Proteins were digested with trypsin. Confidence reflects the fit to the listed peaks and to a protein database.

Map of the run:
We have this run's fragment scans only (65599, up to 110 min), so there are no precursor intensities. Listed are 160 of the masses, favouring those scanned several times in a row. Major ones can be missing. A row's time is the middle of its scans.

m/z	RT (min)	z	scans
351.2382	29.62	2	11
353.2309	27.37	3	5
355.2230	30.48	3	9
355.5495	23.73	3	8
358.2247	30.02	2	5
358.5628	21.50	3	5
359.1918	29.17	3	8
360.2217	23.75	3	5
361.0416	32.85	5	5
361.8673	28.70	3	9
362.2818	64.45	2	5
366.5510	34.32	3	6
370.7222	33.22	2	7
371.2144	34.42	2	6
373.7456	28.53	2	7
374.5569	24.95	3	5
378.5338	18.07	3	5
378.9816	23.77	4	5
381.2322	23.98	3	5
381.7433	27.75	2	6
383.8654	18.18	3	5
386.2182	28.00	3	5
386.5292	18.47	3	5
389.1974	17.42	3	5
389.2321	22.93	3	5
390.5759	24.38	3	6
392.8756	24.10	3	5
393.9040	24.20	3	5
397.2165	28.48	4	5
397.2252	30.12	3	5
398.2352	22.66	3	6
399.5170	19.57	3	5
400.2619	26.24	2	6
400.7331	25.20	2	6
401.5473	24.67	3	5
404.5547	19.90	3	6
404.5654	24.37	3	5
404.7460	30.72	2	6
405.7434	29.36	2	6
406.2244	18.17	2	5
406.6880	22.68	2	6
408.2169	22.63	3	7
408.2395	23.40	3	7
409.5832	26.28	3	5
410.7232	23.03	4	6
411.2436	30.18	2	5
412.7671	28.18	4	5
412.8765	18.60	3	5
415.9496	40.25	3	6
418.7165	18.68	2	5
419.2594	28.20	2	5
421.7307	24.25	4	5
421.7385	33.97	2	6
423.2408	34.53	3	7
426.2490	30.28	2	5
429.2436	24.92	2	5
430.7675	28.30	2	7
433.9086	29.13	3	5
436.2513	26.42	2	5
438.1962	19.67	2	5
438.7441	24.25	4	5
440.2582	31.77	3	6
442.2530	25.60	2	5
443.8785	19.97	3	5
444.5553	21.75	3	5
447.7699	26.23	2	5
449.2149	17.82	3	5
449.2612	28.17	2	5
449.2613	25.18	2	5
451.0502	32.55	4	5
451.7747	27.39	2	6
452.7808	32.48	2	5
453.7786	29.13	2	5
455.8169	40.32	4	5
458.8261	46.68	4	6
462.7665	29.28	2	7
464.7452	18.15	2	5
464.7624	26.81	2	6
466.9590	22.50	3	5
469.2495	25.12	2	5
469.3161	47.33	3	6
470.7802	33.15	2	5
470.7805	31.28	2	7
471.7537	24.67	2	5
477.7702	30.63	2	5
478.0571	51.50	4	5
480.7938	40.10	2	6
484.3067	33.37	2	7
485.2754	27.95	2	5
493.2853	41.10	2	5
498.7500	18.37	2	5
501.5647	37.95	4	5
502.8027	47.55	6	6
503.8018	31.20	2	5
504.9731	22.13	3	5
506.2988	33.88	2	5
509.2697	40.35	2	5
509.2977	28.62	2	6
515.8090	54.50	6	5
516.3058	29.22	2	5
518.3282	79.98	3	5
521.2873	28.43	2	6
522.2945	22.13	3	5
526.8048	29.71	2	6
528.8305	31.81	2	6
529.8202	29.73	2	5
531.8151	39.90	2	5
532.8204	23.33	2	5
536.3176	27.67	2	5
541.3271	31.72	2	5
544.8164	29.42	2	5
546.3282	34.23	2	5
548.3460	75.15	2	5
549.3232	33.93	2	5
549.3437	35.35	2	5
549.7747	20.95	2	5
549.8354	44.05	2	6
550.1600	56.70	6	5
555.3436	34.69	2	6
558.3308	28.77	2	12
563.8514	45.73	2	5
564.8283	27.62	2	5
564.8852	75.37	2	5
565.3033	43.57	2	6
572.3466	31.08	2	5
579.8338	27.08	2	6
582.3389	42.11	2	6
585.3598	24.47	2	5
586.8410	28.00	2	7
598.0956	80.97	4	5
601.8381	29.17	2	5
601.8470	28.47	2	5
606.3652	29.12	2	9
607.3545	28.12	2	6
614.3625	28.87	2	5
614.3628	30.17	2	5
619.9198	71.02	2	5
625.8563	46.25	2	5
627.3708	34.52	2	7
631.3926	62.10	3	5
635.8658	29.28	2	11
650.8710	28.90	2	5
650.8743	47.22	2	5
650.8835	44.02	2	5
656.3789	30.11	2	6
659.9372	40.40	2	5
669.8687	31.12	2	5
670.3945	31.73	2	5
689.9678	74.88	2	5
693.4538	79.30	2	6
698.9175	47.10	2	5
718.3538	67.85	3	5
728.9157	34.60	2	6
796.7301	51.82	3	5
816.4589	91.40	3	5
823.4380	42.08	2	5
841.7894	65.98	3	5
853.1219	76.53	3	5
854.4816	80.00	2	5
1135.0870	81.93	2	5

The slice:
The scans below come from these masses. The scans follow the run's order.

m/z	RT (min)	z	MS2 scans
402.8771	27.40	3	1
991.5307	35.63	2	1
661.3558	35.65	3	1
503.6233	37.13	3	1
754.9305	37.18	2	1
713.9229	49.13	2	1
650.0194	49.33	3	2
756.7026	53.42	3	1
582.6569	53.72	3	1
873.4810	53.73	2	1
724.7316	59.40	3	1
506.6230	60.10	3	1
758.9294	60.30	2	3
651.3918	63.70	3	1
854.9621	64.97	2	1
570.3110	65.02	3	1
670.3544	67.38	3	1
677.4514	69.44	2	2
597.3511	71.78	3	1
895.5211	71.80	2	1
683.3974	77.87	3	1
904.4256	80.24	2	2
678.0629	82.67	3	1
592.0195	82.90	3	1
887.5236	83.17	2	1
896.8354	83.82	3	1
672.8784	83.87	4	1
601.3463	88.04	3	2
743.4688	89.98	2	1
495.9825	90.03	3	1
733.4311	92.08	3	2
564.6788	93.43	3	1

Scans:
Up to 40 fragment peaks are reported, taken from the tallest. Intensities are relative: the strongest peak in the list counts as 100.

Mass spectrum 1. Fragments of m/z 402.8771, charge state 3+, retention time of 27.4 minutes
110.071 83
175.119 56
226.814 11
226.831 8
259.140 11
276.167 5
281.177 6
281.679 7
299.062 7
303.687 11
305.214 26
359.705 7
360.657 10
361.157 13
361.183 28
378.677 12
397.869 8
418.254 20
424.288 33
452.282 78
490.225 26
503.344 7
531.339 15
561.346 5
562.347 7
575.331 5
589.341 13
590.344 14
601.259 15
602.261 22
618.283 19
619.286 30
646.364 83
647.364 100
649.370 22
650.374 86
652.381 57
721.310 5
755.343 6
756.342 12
Peaks accounted for:
- imm H, 110.071
- y1, 175.119
- whole tag, 305.214
- y3, 361.183
- a1, 424.288
- b1, 452.282
- y4, 490.225
- a2, 561.346
- b2, 589.341
- y5-NH3, 601.259
- y5, 618.283
- y6, 755.343
Best match: [TMTpro]-FHQEGER
Conf.: confident

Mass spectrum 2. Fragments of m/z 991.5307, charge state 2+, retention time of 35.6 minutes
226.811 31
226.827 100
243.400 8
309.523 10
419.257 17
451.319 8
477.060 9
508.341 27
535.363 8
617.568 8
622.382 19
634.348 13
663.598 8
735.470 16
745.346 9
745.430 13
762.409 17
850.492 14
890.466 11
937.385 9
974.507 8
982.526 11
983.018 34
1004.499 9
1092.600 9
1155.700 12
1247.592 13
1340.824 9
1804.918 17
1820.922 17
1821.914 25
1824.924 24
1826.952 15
Peaks accounted for:
- b1, 419.257
- y1, 451.319
- y2, 508.341
- y3, 622.382
- b3, 634.348
- y4, 735.470
- b4, 762.409
- y5, 850.492
- b5, 890.466
- prec-H2O(2+), 982.526
- prec-NH3(2+), 983.018
- b6, 1004.499
- y7, 1092.600
- b8, 1247.592
Best match: [TMTpro]-NSQQQNQDLNGK[TMTpro]
Conf.: confident

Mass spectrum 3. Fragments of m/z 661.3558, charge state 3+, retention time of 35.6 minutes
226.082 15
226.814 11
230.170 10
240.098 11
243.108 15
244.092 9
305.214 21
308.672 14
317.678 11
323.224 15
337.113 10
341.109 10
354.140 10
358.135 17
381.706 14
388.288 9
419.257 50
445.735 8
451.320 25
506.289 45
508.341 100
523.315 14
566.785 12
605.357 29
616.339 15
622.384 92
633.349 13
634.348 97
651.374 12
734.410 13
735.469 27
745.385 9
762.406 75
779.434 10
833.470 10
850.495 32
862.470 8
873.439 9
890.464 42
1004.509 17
The same neutral mass as scan 2, at another charge and at about the same time. Recurring here: that scan's b4, b5, b6, y1, y2, y3, y4 and y5.
Peaks accounted for:
- int(QN), 243.108
- int(QD), 244.092
- whole tag, 305.214
- int(NQD), 358.135
- b1, 419.257
- y1, 451.320
- b2, 506.289
- y2, 508.341
- y3-NH3, 605.357
- b3-H2O, 616.339
- y3, 622.384
- b3, 634.348
- a4, 734.410
- y4, 735.469
- b4-NH3, 745.385
- b4, 762.406
- y5-NH3, 833.470
- y5, 850.495
- a5, 862.470
- b5-NH3, 873.439
- b5, 890.464
- b6, 1004.509
Best match: [TMTpro]-NSQQQNQDLNGK[TMTpro]
Conf.: confident

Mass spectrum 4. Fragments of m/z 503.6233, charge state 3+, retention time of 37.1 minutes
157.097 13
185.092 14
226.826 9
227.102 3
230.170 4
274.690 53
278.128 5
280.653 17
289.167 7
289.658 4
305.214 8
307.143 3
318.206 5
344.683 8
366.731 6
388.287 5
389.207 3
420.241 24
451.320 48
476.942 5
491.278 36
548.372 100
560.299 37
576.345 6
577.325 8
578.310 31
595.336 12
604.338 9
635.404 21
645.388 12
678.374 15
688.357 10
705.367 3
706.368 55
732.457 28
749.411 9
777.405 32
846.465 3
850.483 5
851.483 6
Peaks accounted for:
- int(PS-CO), 157.097
- int(PS), 185.092
- y2(2+), 274.690
- whole tag, 305.214
- y3(2+), 318.206
- y4(2+), 366.731
- b1, 420.241
- y1, 451.320
- b2, 491.278
- y2, 548.372
- b3-H2O, 560.299
- b3, 578.310
- y3, 635.404
- a4, 678.374
- b4-H2O, 688.357
- b4, 706.368
- y4, 732.457
- a5, 749.411
- b5, 777.405
Best match: [TMTpro]-DASQAPSPK[TMTpro]
Conf.: confident

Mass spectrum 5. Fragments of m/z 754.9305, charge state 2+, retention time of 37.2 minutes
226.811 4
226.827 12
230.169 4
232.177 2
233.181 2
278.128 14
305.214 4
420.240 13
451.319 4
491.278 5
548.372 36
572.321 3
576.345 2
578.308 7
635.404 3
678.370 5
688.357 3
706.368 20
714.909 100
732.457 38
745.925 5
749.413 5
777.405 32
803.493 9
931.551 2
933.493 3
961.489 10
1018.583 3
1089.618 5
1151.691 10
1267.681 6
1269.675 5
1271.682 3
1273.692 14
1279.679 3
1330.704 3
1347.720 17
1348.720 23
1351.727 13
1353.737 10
The same neutral mass as scan 4, at another charge and at about the same time. Recurring here: that scan's b2, b3, b4, b5, y1, y2, y3 and y4.
Peaks accounted for:
- whole tag, 305.214
- b1, 420.240
- y1, 451.319
- b2, 491.278
- y2, 548.372
- b3, 578.308
- y3, 635.404
- a4, 678.370
- b4-H2O, 688.357
- b4, 706.368
- y4, 732.457
- prec-H2O(2+), 745.925
- a5, 749.413
- b5, 777.405
- y5, 803.493
- y6, 931.551
- a7, 933.493
- b7, 961.489
- y7, 1018.583
- y8, 1089.618
Best match: [TMTpro]-DASQAPSPK[TMTpro]
Conf.: confident

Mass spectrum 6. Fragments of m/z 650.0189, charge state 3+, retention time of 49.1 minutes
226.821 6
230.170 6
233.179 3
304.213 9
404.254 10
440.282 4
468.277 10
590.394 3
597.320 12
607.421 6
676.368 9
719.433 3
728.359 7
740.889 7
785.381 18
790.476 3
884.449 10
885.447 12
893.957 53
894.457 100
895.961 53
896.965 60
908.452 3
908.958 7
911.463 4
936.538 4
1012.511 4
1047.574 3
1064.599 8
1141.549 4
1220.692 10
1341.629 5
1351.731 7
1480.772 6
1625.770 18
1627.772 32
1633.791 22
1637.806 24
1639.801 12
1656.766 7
Peaks accounted for:
- y2(2+), 304.213
- y4(2+), 404.254
- a1, 440.282
- b1, 468.277
- y2-NH3, 590.394
- b2, 597.320
- y2, 607.421
- y9(2+), 676.368
- y3-NH3, 719.433
- b3, 728.359
- y10(2+), 740.889
- b4, 785.381
- y4-NH3, 790.476
- b5, 884.449
- y5, 936.538
- b6, 1012.511
- y6-NH3, 1047.574
- y6, 1064.599
- b7, 1141.549
- y8, 1220.692
- b9, 1341.629
- y9, 1351.731
- y10, 1480.772
Best match: [TMTpro]-YEMGVQEAEK[TMTpro]R
Conf.: confident

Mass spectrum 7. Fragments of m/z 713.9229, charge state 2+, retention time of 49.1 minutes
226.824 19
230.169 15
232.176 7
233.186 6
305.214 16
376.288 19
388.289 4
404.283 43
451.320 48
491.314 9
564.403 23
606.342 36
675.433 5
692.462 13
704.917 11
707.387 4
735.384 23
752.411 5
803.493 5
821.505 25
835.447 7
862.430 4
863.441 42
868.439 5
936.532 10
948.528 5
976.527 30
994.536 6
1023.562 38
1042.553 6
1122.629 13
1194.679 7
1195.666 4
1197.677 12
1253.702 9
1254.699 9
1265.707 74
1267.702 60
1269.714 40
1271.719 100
Peaks accounted for:
- whole tag, 305.214
- a1, 376.288
- b1, 404.283
- y1, 451.320
- b2, 491.314
- y2, 564.403
- b3, 606.342
- y3-NH3, 675.433
- y3, 692.462
- prec-H2O(2+), 704.917
- a4, 707.387
- b4, 735.384
- y4-H2O, 803.493
- y4, 821.505
- a5, 835.447
- b5, 863.441
- y5, 936.532
- a6, 948.528
- b6, 976.527
- y6, 1023.562
Best match: [TMTpro]-VSDEQLK[TMTpro]
Conf.: confident

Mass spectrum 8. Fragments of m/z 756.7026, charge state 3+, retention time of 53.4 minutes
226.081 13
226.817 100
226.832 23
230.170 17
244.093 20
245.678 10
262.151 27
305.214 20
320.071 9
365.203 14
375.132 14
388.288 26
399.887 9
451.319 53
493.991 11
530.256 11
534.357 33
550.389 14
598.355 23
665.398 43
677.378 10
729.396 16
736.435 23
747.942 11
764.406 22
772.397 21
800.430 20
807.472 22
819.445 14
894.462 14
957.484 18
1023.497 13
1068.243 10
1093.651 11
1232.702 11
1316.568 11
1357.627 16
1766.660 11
Peaks accounted for:
- b2-H2O, 226.081
- b2, 244.093
- whole tag, 305.214
- y3(2+), 365.203
- b3, 375.132
- y1, 451.319
- y2-CH4SO, 534.357
- y2, 598.355
- y3-CH4SO, 665.398
- int(K[TMTpro]ED), 677.378
- y3, 729.396
- y4-CH4SO, 736.435
- int(SK[TMTpro]ED), 764.406
- y4, 800.430
- y5-CH4SO, 807.472
- b5, 894.462
- b6, 1023.497
Best match: NEMSK[TMTpro]EDMQAAMM[Oxidation]K[TMTpro]
Conf.: confident

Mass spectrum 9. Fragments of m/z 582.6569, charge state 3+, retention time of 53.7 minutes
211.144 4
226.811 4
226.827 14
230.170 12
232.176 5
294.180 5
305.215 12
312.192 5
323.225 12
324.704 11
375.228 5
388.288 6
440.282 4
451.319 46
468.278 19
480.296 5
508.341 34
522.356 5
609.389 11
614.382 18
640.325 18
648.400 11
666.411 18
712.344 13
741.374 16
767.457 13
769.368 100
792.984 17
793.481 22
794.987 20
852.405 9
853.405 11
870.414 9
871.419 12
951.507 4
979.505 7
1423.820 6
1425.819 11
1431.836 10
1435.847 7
Peaks accounted for:
- int(PL), 211.144
- int(PLT-H2O), 294.180
- whole tag, 305.215
- int(PLT), 312.192
- y4-H2O(2+), 324.704
- y5-H2O(2+), 375.228
- a1, 440.282
- y1, 451.319
- b1, 468.278
- y7-H2O(2+), 480.296
- y2, 508.341
- y3, 609.389
- b3, 640.325
- y4-H2O, 648.400
- y4, 666.411
- a4, 741.374
- y5, 767.457
- b4, 769.368
- a6, 951.507
- b6, 979.505
Best match: [TMTpro]-YN[Deamidated]GEPLTGTGK[TMTpro]
Conf.: probable

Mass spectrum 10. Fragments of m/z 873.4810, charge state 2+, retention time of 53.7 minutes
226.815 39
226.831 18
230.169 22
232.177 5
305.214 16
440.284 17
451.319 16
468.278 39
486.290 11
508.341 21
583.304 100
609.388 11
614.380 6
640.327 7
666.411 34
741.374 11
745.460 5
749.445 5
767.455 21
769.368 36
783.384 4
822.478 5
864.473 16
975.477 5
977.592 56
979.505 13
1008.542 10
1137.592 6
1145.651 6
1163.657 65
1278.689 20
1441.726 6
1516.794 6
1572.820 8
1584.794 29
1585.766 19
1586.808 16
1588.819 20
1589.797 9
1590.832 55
The same neutral mass as scan 9, at another charge and at about the same time. Shared peaks include scan 9's b3, b4, b6, y1, y2, y3, y4 and y5.
Peaks accounted for:
- whole tag, 305.214
- a1, 440.284
- y1, 451.319
- b1, 468.278
- y2, 508.341
- b2, 583.304
- y3, 609.388
- b3, 640.327
- y4, 666.411
- a4, 741.374
- y5-H2O, 749.445
- y5, 767.455
- b4, 769.368
- prec-H2O(2+), 864.473
- y7, 977.592
- b6, 979.505
- y9-H2O, 1145.651
- y9, 1163.657
- y10, 1278.689
Best match: [TMTpro]-YN[Deamidated]GEPLTGTGK[TMTpro]
Conf.: confident

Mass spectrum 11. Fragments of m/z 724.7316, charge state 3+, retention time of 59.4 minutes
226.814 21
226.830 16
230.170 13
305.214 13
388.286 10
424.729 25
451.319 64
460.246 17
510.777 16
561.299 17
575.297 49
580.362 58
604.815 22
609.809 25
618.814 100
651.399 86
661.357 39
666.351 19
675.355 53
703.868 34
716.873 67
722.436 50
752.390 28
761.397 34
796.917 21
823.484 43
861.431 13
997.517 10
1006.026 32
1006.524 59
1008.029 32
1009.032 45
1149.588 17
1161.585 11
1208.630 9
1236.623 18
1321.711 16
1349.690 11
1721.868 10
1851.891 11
Peaks accounted for:
- whole tag, 305.214
- y1, 451.319
- b6(2+), 510.777
- b7(2+), 575.297
- y2, 580.362
- b8-H2O(2+), 609.809
- b8(2+), 618.814
- y3, 651.399
- b9-H2O(2+), 666.351
- b9(2+), 675.355
- b10-H2O(2+), 716.873
- y4, 722.436
- b11-H2O(2+), 752.390
- b11(2+), 761.397
- b12(2+), 796.917
- y5, 823.484
- b13(2+), 861.431
- b7, 1149.588
- a8, 1208.630
- b8, 1236.623
- b13, 1721.868
Best match: [TMTpro]-RMELGEESLTAAEK[TMTpro]
Conf.: confident

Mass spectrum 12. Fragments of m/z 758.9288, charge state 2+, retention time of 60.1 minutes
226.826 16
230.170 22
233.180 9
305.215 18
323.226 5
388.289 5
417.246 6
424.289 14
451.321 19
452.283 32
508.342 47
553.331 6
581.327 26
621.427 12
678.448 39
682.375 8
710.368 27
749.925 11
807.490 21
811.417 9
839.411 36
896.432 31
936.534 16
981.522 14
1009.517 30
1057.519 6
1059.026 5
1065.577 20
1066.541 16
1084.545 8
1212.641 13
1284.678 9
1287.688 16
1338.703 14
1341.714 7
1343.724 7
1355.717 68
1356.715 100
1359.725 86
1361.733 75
Peaks accounted for:
- whole tag, 305.215
- a1, 424.289
- y1, 451.321
- b1, 452.283
- y2, 508.342
- a2, 553.331
- b2, 581.327
- y3, 621.427
- y4, 678.448
- a3, 682.375
- b3, 710.368
- prec-H2O(2+), 749.925
- y5, 807.490
- a4, 811.417
- b4, 839.411
- b5, 896.432
- y6, 936.534
- a6, 981.522
- b6, 1009.517
- y7, 1065.577
- b7, 1066.541
Best match: [TMTpro]-FEEEGLGK[TMTpro]
Conf.: confident

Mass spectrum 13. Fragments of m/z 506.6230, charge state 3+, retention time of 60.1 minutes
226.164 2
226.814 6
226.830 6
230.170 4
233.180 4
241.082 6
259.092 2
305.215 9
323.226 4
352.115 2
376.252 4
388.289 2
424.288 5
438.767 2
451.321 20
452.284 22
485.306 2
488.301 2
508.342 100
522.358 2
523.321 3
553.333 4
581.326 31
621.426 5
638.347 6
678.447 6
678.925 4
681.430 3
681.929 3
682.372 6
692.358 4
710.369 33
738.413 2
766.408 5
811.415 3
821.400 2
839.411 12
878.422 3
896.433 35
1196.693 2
Peaks accounted for:
- y1(2+), 226.164
- int(EE-H2O), 241.082
- int(EE), 259.092
- whole tag, 305.215
- a1, 424.288
- y1, 451.321
- b1, 452.284
- y2, 508.342
- a2, 553.333
- b2, 581.326
- y3, 621.426
- y4, 678.447
- a3, 682.372
- b3-H2O, 692.358
- b3, 710.369
- a4, 811.415
- b4-H2O, 821.400
- b4, 839.411
- b5-H2O, 878.422
- b5, 896.433
Best match: [TMTpro]-FEEEGLGK[TMTpro] picked at isotope +1
Conf.: confident

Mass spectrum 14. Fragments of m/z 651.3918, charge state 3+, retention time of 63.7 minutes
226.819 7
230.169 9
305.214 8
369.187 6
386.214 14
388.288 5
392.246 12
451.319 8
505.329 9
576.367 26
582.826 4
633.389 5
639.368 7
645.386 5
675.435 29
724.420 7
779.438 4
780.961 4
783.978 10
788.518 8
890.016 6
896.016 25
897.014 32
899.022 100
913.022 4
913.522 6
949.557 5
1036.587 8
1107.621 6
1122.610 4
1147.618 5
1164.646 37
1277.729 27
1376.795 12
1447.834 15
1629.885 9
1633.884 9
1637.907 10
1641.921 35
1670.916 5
Peaks accounted for:
- whole tag, 305.214
- y3-NH3, 369.187
- y3, 386.214
- b1, 392.246
- b2, 505.329
- b3, 576.367
- y8(2+), 582.826
- y9(2+), 639.368
- prec-H2O(3+), 645.386
- b4, 675.435
- y11(2+), 724.420
- y12(2+), 780.961
- b10(2+), 783.978
- b5, 788.518
- y5, 949.557
- y6, 1036.587
- y7, 1107.621
- y8-NH3, 1147.618
- y8, 1164.646
- y9, 1277.729
- y10, 1376.795
- y11, 1447.834
Best match: [TMTpro]-SIAVIGASMK[TMTpro]PNR
Conf.: possible
Lower-ranked matches: [TMTpro]-SIAVLGASMK[TMTpro]PNR (unlikely)
I/L variants: identical fragment masses.

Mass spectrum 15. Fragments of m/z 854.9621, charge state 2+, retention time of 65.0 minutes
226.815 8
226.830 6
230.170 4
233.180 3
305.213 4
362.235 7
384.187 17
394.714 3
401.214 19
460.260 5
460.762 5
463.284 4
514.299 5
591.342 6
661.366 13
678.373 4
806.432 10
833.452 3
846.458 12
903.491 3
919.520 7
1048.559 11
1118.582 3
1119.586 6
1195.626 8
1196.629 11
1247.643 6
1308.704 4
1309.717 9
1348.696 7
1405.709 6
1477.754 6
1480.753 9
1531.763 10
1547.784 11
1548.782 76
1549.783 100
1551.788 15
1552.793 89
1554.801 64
Peaks accounted for:
- whole tag, 305.213
- b1, 362.235
- y3-NH3, 384.187
- y3, 401.214
- b2, 463.284
- y4, 514.299
- b3, 591.342
- y5, 661.366
- b4, 678.373
- b5, 806.432
- y7, 903.491
- b6, 919.520
- b7, 1048.559
- y9, 1118.582
- b8, 1195.626
- b8 13C, 1196.629
- b9, 1308.704
Best match: [TMTpro]-GTQSQLEFLPER
Conf.: confident

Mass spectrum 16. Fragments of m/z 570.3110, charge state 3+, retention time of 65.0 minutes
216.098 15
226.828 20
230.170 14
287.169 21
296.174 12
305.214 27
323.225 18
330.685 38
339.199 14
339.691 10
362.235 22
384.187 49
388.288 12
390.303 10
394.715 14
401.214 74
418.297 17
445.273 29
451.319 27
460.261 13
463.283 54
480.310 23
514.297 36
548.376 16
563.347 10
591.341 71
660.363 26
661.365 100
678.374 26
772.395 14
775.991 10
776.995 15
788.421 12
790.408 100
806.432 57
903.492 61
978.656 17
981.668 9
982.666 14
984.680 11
The same neutral mass as scan 15, at another charge and at about the same time. Recurring here: that scan's b2, b3, b4, b5, y3, y4, y5 and y7.
Peaks accounted for:
- int(QS), 216.098
- whole tag, 305.214
- b1, 362.235
- y3-NH3, 384.187
- y3, 401.214
- b2-H2O, 445.273
- b2, 463.283
- y4, 514.297
- a3, 563.347
- b3, 591.341
- b4-H2O, 660.363
- y5, 661.365
- b4, 678.374
- y6-H2O, 772.395
- b5-H2O, 788.421
- y6, 790.408
- b5, 806.432
- y7, 903.492
Best match: [TMTpro]-GTQSQLEFLPER
Conf.: confident

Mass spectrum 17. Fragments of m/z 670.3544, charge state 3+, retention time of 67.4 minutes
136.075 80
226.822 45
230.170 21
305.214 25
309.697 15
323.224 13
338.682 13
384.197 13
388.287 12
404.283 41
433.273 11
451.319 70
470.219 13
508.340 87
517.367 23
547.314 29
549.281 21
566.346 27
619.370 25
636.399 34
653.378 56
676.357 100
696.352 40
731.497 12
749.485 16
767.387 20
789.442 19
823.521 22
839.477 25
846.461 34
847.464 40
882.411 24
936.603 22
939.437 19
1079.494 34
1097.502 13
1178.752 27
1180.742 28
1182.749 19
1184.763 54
Peaks accounted for:
- imm Y, 136.075
- whole tag, 305.214
- y1, 451.319
- y2, 508.340
- b2, 549.281
- y3-NH3, 619.370
- y3, 636.399
- b3, 696.352
- y4, 749.485
- b4, 767.387
- b5, 882.411
- b6, 939.437
- b8-H2O, 1079.494
- b8, 1097.502
Best match: [TMTpro]-DEFADGASYLQGK[TMTpro]
Conf.: confident

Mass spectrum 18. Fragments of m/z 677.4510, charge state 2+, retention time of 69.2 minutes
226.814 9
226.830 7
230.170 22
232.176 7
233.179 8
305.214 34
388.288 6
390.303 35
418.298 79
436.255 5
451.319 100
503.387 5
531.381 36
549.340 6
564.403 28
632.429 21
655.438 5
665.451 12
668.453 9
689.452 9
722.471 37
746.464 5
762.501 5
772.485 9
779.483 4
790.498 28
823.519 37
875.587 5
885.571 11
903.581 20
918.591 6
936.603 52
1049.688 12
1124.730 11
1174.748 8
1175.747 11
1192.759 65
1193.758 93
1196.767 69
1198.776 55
Peaks accounted for:
- whole tag, 305.214
- a1, 390.303
- b1, 418.298
- y1, 451.319
- a2, 503.387
- b2, 531.381
- y2, 564.403
- b3, 632.429
- y3, 665.451
- b4, 689.452
- y4, 722.471
- a5, 762.501
- b5-H2O, 772.485
- b5, 790.498
- y5, 823.519
- a6, 875.587
- b6-H2O, 885.571
- b6, 903.581
- y6-H2O, 918.591
- y6, 936.603
Best match: [TMTpro]-ILTGTIK[TMTpro]
Conf.: confident

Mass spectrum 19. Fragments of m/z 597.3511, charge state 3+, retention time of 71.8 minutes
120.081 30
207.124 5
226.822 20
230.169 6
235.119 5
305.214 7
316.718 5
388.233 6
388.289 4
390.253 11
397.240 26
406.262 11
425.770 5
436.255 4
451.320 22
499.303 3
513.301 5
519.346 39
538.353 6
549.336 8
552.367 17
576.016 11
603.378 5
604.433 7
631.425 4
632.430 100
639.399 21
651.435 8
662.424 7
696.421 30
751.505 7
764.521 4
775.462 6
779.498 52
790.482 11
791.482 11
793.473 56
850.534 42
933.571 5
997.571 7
Peaks accounted for:
- imm F, 120.081
- whole tag, 305.214
- y5-H2O(2+), 388.233
- y5(2+), 397.240
- b1, 406.262
- y1, 451.320
- b2, 519.346
- y2, 552.367
- prec-CH4SO(3+), 576.016
- a3, 604.433
- b3, 632.430
- y3, 639.399
- y4, 696.421
- a4, 751.505
- y5-H2O, 775.462
- b4, 779.498
- y5, 793.473
- b5, 850.534
- b6-CH4SO, 933.571
- b6, 997.571
Best match: [TMTpro]-TLIFAM[Oxidation]PGSTK[TMTpro]
Conf.: confident
Looks chimeric with: [TMTpro]-MIIQPHILSK[TMTpro] [z=3] - y2 538.353, b2 549.336, y3 651.435, b3 662.424, y4 764.521, b4 790.482

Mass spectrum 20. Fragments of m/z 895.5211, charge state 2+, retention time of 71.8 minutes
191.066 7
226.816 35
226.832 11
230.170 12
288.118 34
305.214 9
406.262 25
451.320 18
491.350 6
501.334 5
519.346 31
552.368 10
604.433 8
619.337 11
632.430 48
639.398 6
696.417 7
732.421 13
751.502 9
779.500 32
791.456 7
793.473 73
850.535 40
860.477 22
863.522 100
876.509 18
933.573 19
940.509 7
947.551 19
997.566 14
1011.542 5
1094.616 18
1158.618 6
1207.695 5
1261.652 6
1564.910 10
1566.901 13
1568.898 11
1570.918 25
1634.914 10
The same neutral mass as scan 19, at another charge and at about the same time. Shared peaks include that scan's b4, b5, b6, y1, y2, y3, y4 and y5.
Peaks accounted for:
- whole tag, 305.214
- b1, 406.262
- y1, 451.320
- a2, 491.350
- b2-H2O, 501.334
- b2, 519.346
- y2, 552.368
- a3, 604.433
- b3, 632.430
- y3, 639.398
- y4, 696.417
- a4, 751.502
- b4, 779.500
- y5, 793.473
- b5, 850.535
- prec-CH4SO(2+), 863.522
- y6-CH4SO, 876.509
- b6-CH4SO, 933.573
- y6, 940.509
- y7-CH4SO, 947.551
- b6, 997.566
- y7, 1011.542
- b7, 1094.616
- y8, 1158.618
- y9-CH4SO, 1207.695
Best match: [TMTpro]-TLIFAM[Oxidation]PGSTK[TMTpro]
Conf.: confident

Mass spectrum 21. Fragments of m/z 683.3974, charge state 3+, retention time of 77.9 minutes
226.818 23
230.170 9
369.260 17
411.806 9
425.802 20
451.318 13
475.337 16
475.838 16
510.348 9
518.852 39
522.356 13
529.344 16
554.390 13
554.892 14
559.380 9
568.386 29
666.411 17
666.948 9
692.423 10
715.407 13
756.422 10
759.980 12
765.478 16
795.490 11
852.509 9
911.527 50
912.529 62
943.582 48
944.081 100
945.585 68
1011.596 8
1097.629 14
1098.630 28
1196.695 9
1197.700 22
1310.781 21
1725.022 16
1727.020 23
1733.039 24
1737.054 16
Peaks accounted for:
- y1, 451.318
- y2, 522.356
- b3, 666.411
- y4-CH4SO, 692.423
- y4, 756.422
- b4, 765.478
- b5, 852.509
Best match: [TMTpro]-FTLVSAQQLSM[Oxidation]AK[TMTpro]
Conf.: probable
Looks chimeric with: [TMTpro]-K[TMTpro]IVSVPVGEALLGR [z=3] - y5 529.344, y7 715.407, y9 911.527, y11 1097.629, y12 1196.695

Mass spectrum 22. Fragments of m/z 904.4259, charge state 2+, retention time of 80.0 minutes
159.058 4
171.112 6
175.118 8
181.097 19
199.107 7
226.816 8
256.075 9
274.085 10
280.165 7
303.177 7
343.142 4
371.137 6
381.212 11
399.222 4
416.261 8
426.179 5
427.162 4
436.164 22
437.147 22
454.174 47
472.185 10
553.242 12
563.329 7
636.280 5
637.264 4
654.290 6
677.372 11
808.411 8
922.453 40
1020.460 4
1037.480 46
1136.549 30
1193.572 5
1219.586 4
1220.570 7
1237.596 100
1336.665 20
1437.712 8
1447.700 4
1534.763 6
Peaks accounted for: none made
Best match: no peptide assigned

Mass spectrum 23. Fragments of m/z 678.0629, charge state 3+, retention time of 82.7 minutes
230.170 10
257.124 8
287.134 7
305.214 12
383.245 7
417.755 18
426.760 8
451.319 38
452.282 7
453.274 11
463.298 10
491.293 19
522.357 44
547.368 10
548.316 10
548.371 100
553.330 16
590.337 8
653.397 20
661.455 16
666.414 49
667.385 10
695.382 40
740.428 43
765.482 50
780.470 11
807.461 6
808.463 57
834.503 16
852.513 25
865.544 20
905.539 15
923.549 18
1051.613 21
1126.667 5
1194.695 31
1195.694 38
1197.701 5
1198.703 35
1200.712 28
Against scan 21, the neutral mass is about 16.00 Da lighter. The peaks in common include that scan's b3, b4, b5, y1 and y2. Moved by the same mass: scan 21's y4 to 740.428.
Peaks accounted for:
- int(QQ), 257.124
- int(SAQ), 287.134
- whole tag, 305.214
- y1, 451.319
- b1, 452.282
- y6(2+), 491.293
- y2, 522.357
- b2, 553.330
- y3, 653.397
- b3, 666.414
- y4, 740.428
- b4, 765.482
- b5-H2O, 834.503
- b5, 852.513
- b6-H2O, 905.539
- b6, 923.549
- b7, 1051.613
Best match: [TMTpro]-FTLVSAQQLSMAK[TMTpro]
Conf.: confident

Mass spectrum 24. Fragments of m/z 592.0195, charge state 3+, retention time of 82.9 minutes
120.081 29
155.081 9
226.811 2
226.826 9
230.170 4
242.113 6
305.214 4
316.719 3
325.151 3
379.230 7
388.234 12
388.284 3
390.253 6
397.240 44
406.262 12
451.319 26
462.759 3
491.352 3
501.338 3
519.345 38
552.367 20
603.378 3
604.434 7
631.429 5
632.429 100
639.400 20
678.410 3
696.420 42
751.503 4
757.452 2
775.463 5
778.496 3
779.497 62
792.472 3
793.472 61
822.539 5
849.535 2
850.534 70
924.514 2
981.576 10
Relative to scan 20, the neutral mass is about 15.99 Da lighter. Shared peaks include that scan's b3, b4, b5, y1, y2, y3, y4 and y5. Shifted by that mass: scan 20's b6 to 981.576, y6 to 924.514.
Peaks accounted for:
- imm F, 120.081
- int(PG), 155.081
- int(PGS), 242.113
- whole tag, 305.214
- y5-H2O(2+), 388.234
- y5(2+), 397.240
- b1, 406.262
- y1, 451.319
- y6(2+), 462.759
- a2, 491.352
- b2-H2O, 501.338
- b2, 519.345
- y2, 552.367
- a3, 604.434
- b3, 632.429
- y3, 639.400
- y4-H2O, 678.410
- y4, 696.420
- a4, 751.503
- y5-H2O, 775.463
- b4, 779.497
- y5, 793.472
- a5, 822.539
- b5, 850.534
- y6, 924.514
- b6, 981.576
Best match: [TMTpro]-TLIFAMPGSTK[TMTpro]
Conf.: confident

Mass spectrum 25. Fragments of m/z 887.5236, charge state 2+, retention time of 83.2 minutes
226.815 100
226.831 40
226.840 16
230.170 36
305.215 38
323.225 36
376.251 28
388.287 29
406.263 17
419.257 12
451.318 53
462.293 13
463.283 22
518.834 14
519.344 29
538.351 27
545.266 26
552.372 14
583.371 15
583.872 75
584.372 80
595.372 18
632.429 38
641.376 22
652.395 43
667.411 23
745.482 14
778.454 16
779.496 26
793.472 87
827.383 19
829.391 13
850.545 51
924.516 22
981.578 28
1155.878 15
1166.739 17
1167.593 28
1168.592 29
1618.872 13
Same neutral mass as scan 24, at another charge and at about the same time. The peaks in common include scan 24's b3, b4, b5, b6, y1, y2, y5 and y6.
Peaks accounted for:
- whole tag, 305.215
- b1, 406.263
- y1, 451.318
- b2, 519.344
- y2, 552.372
- b3, 632.429
- b4, 779.496
- y5, 793.472
- b5, 850.545
- y6, 924.516
- b6, 981.578
Best match: [TMTpro]-TLIFAMPGSTK[TMTpro]
Conf.: confident

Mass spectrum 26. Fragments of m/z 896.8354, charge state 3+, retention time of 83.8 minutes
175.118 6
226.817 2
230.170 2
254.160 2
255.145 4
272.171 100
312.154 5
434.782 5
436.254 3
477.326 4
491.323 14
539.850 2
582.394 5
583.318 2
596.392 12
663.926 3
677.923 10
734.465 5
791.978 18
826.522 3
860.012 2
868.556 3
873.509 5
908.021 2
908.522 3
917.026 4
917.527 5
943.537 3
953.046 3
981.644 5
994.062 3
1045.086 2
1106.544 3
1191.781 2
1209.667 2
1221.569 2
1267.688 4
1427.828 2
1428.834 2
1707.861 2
Peaks accounted for:
- y1, 175.118
- y2-H2O, 254.160
- y2-NH3, 255.145
- y2, 272.171
- int(PVD), 312.154
- b2(2+), 434.782
- b1, 436.254
- b3(2+), 491.323
- b4(2+), 539.850
- y5, 583.318
- b5(2+), 596.392
- b6(2+), 677.923
- b7(2+), 734.465
- b8(2+), 791.978
- b2, 868.556
- b9(2+), 873.509
- b10-H2O(2+), 908.021
- b10-H2O(2+) 13C, 908.522
- b10(2+), 917.026
- b10(2+) 13C, 917.527
- b11-H2O(2+), 943.537
- b3, 981.644
- b12-H2O(2+), 994.062
- b13-NH3(2+), 1045.086
- y10, 1106.544
- b5, 1191.781
- y11, 1221.569
- y15, 1707.861
Best match: [TMTpro]-MK[TMTpro]LPIYLDYSATTPVDPR
Conf.: confident

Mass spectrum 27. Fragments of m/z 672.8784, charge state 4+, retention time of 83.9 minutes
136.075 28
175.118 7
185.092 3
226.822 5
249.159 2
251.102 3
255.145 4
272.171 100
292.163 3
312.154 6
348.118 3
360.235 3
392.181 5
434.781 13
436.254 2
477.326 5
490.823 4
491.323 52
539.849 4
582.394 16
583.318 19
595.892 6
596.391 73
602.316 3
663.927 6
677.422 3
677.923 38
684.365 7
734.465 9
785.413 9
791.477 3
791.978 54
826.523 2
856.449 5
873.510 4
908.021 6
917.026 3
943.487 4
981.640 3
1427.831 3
Same neutral mass as scan 26, at another charge and at about the same time. Recurring here: scan 26's b6(2+), b7(2+), b8(2+), b9(2+), b10(2+), y1, y2 and y5.
Peaks accounted for:
- imm Y, 136.075
- y1, 175.118
- int(YS), 251.102
- y2-NH3, 255.145
- y2, 272.171
- y5(2+), 292.163
- int(PVD), 312.154
- int(YLD), 392.181
- b2(2+), 434.781
- b1, 436.254
- b3(2+), 491.323
- b4(2+), 539.849
- y5, 583.318
- b5(2+), 596.391
- int(PIYLD), 602.316
- b6(2+), 677.923
- y6, 684.365
- b7(2+), 734.465
- y7, 785.413
- b8(2+), 791.978
- y8, 856.449
- b9(2+), 873.510
- b10-H2O(2+), 908.021
- b10(2+), 917.026
- y9, 943.487
- b3, 981.640
Best match: [TMTpro]-MK[TMTpro]LPIYLDYSATTPVDPR
Conf.: confident

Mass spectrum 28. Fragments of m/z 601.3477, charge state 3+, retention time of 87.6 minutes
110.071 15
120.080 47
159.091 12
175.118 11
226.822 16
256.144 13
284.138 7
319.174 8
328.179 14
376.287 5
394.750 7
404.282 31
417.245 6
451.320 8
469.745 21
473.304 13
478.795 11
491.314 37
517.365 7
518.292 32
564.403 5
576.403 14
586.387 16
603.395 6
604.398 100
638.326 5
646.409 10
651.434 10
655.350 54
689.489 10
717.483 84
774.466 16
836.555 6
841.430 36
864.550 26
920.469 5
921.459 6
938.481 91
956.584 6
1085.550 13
Peaks accounted for:
- imm H, 110.071
- imm F, 120.080
- imm W, 159.091
- y1, 175.118
- int(PW-CO), 256.144
- int(PW), 284.138
- y5-H2O(2+), 319.174
- y5(2+), 328.179
- a1, 376.287
- b1, 404.282
- y3, 417.245
- y7(2+), 469.745
- b2-H2O, 473.304
- b2, 491.314
- y4, 518.292
- a3, 576.403
- b3-H2O, 586.387
- b3, 604.398
- y5-NH3, 638.326
- y5, 655.350
- a4, 689.489
- b4, 717.483
- a5, 836.555
- y6, 841.430
- b5, 864.550
- y7-H2O, 920.469
- y7-NH3, 921.459
- y7, 938.481
- y8, 1085.550
Best match: [TMTpro]-VSLLFPWHTLER
Conf.: confident
Looks chimeric with: [TMTpro]-VIEAGLGWGFLPAHSIK[TMTpro] [z=4] - y1 451.320, b2 517.365, y2 564.403, b3 646.409, y3 651.434, b5 774.466, y6 956.584

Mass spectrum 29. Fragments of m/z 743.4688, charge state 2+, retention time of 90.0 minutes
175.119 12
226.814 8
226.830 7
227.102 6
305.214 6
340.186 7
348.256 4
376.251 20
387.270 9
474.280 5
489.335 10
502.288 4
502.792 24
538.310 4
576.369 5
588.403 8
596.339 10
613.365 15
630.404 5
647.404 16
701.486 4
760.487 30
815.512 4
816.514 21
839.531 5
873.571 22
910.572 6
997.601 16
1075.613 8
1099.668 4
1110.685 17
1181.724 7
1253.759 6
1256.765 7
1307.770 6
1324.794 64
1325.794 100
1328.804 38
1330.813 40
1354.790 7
Peaks accounted for:
- y1, 175.119
- whole tag, 305.214
- int(IPE), 340.186
- a1, 348.256
- b1, 376.251
- y3, 387.270
- b2, 489.335
- b3, 576.369
- y5-NH3, 596.339
- y5, 613.365
- b4, 647.404
- b5, 760.487
- y7, 839.531
- b6, 873.571
- y8, 910.572
- y9, 997.601
- b8, 1099.668
- y10, 1110.685
Best match: [TMTpro]-ALSALIPELVR
Conf.: confident

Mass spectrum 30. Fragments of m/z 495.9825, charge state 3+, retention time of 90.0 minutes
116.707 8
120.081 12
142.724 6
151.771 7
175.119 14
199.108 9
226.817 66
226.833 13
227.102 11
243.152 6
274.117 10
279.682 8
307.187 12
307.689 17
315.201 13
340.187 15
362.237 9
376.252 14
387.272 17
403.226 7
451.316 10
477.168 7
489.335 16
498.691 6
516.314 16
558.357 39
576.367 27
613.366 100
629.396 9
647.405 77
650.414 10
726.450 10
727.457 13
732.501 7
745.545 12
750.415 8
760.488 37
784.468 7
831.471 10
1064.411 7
Same neutral mass as scan 29, in a different charge state and at about the same time. The peaks in common include scan 29's b1, b2, b3, b4, b5, y1, y3 and y5.
Peaks accounted for:
- y1, 175.119
- int(PE-CO), 199.108
- int(PE), 227.102
- y5(2+), 307.187
- int(IPE), 340.187
- b1, 376.252
- y3, 387.272
- b2, 489.335
- y4, 516.314
- b3-H2O, 558.357
- b3, 576.367
- y5, 613.366
- b4-H2O, 629.396
- b4, 647.405
- y6, 726.450
- b5, 760.488
Best match: [TMTpro]-ALSALIPELVR
Conf.: confident

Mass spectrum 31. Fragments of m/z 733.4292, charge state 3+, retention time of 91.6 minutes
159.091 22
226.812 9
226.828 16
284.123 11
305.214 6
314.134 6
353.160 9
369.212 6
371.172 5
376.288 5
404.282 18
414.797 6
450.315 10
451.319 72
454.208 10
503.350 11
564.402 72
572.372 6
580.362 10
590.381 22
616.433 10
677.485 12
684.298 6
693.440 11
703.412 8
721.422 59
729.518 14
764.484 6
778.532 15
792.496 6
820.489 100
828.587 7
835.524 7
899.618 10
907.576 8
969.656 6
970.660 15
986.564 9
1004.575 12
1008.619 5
Peaks accounted for:
- imm W, 159.091
- whole tag, 305.214
- int(PSW-H2O), 353.160
- int(PSW), 371.172
- a1, 376.288
- b1, 404.282
- y1, 451.319
- b2, 503.350
- y2, 564.402
- b3-H2O, 572.372
- b3, 590.381
- y3, 677.485
- b4-H2O, 703.412
- b4, 721.422
- y4, 778.532
- a5, 792.496
- b5, 820.489
- y5, 907.576
- b7-H2O, 986.564
- b7, 1004.575
- y6, 1008.619
Best match: [TMTpro]-VVSMVPSWTETLLK[TMTpro]
Conf.: confident

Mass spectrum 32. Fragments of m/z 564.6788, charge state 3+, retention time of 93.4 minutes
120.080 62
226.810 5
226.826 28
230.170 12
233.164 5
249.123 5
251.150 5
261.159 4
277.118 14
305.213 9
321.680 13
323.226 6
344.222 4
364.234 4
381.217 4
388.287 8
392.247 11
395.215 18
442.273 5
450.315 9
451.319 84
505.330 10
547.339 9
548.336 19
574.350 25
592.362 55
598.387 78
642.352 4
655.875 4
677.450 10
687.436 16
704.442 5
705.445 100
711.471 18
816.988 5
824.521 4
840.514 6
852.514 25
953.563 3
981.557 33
Peaks accounted for:
- imm F, 120.080
- int(LF-CO), 233.164
- int(FE-CO), 249.123
- int(LF), 261.159
- int(FE), 277.118
- whole tag, 305.213
- b1, 392.247
- y1, 451.319
- b2, 505.330
- b3-H2O, 574.350
- b3, 592.362
- y2, 598.387
- a4, 677.450
- b4-H2O, 687.436
- b4, 705.445
- y3, 711.471
- a5, 824.521
- y4, 840.514
- b5, 852.514
- a6, 953.563
- b6, 981.557
Best match: [TMTpro]-SLSLFELFK[TMTpro]
Conf.: confident

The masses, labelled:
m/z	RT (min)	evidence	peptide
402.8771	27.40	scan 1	[TMTpro]-FHQEGER
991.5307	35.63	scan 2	[TMTpro]-NSQQQNQDLNGK[TMTpro]
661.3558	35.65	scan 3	[TMTpro]-NSQQQNQDLNGK[TMTpro]
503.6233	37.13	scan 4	[TMTpro]-DASQAPSPK[TMTpro]
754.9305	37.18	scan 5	[TMTpro]-DASQAPSPK[TMTpro]
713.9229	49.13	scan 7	[TMTpro]-VSDEQLK[TMTpro]
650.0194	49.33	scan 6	[TMTpro]-YEMGVQEAEK[TMTpro]R
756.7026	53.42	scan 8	NEMSK[TMTpro]EDMQAAMM[Oxidation]K[TMTpro]
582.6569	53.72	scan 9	[TMTpro]-YN[Deamidated]GEPLTGTGK[TMTpro]
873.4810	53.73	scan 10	[TMTpro]-YN[Deamidated]GEPLTGTGK[TMTpro]
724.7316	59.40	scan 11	[TMTpro]-RMELGEESLTAAEK[TMTpro]
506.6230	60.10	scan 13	[TMTpro]-FEEEGLGK[TMTpro] picked at isotope +1
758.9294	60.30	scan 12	[TMTpro]-FEEEGLGK[TMTpro]
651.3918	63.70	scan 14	[TMTpro]-SIAVIGASMK[TMTpro]PNR (I or L uncertain)
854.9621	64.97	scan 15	[TMTpro]-GTQSQLEFLPER
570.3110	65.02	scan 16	[TMTpro]-GTQSQLEFLPER
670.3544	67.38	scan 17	[TMTpro]-DEFADGASYLQGK[TMTpro]
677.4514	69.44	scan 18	[TMTpro]-ILTGTIK[TMTpro]
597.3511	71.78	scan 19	[TMTpro]-TLIFAM[Oxidation]PGSTK[TMTpro]
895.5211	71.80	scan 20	[TMTpro]-TLIFAM[Oxidation]PGSTK[TMTpro]
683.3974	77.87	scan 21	[TMTpro]-FTLVSAQQLSM[Oxidation]AK[TMTpro]
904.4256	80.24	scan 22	unknown
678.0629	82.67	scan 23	[TMTpro]-FTLVSAQQLSMAK[TMTpro]
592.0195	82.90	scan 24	[TMTpro]-TLIFAMPGSTK[TMTpro]
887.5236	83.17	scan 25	[TMTpro]-TLIFAMPGSTK[TMTpro]
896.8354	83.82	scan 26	[TMTpro]-MK[TMTpro]LPIYLDYSATTPVDPR
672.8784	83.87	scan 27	[TMTpro]-MK[TMTpro]LPIYLDYSATTPVDPR
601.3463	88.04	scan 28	[TMTpro]-VSLLFPWHTLER
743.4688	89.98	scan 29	[TMTpro]-ALSALIPELVR
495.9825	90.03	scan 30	[TMTpro]-ALSALIPELVR
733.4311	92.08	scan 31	[TMTpro]-VVSMVPSWTETLLK[TMTpro]
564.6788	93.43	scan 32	[TMTpro]-SLSLFELFK[TMTpro]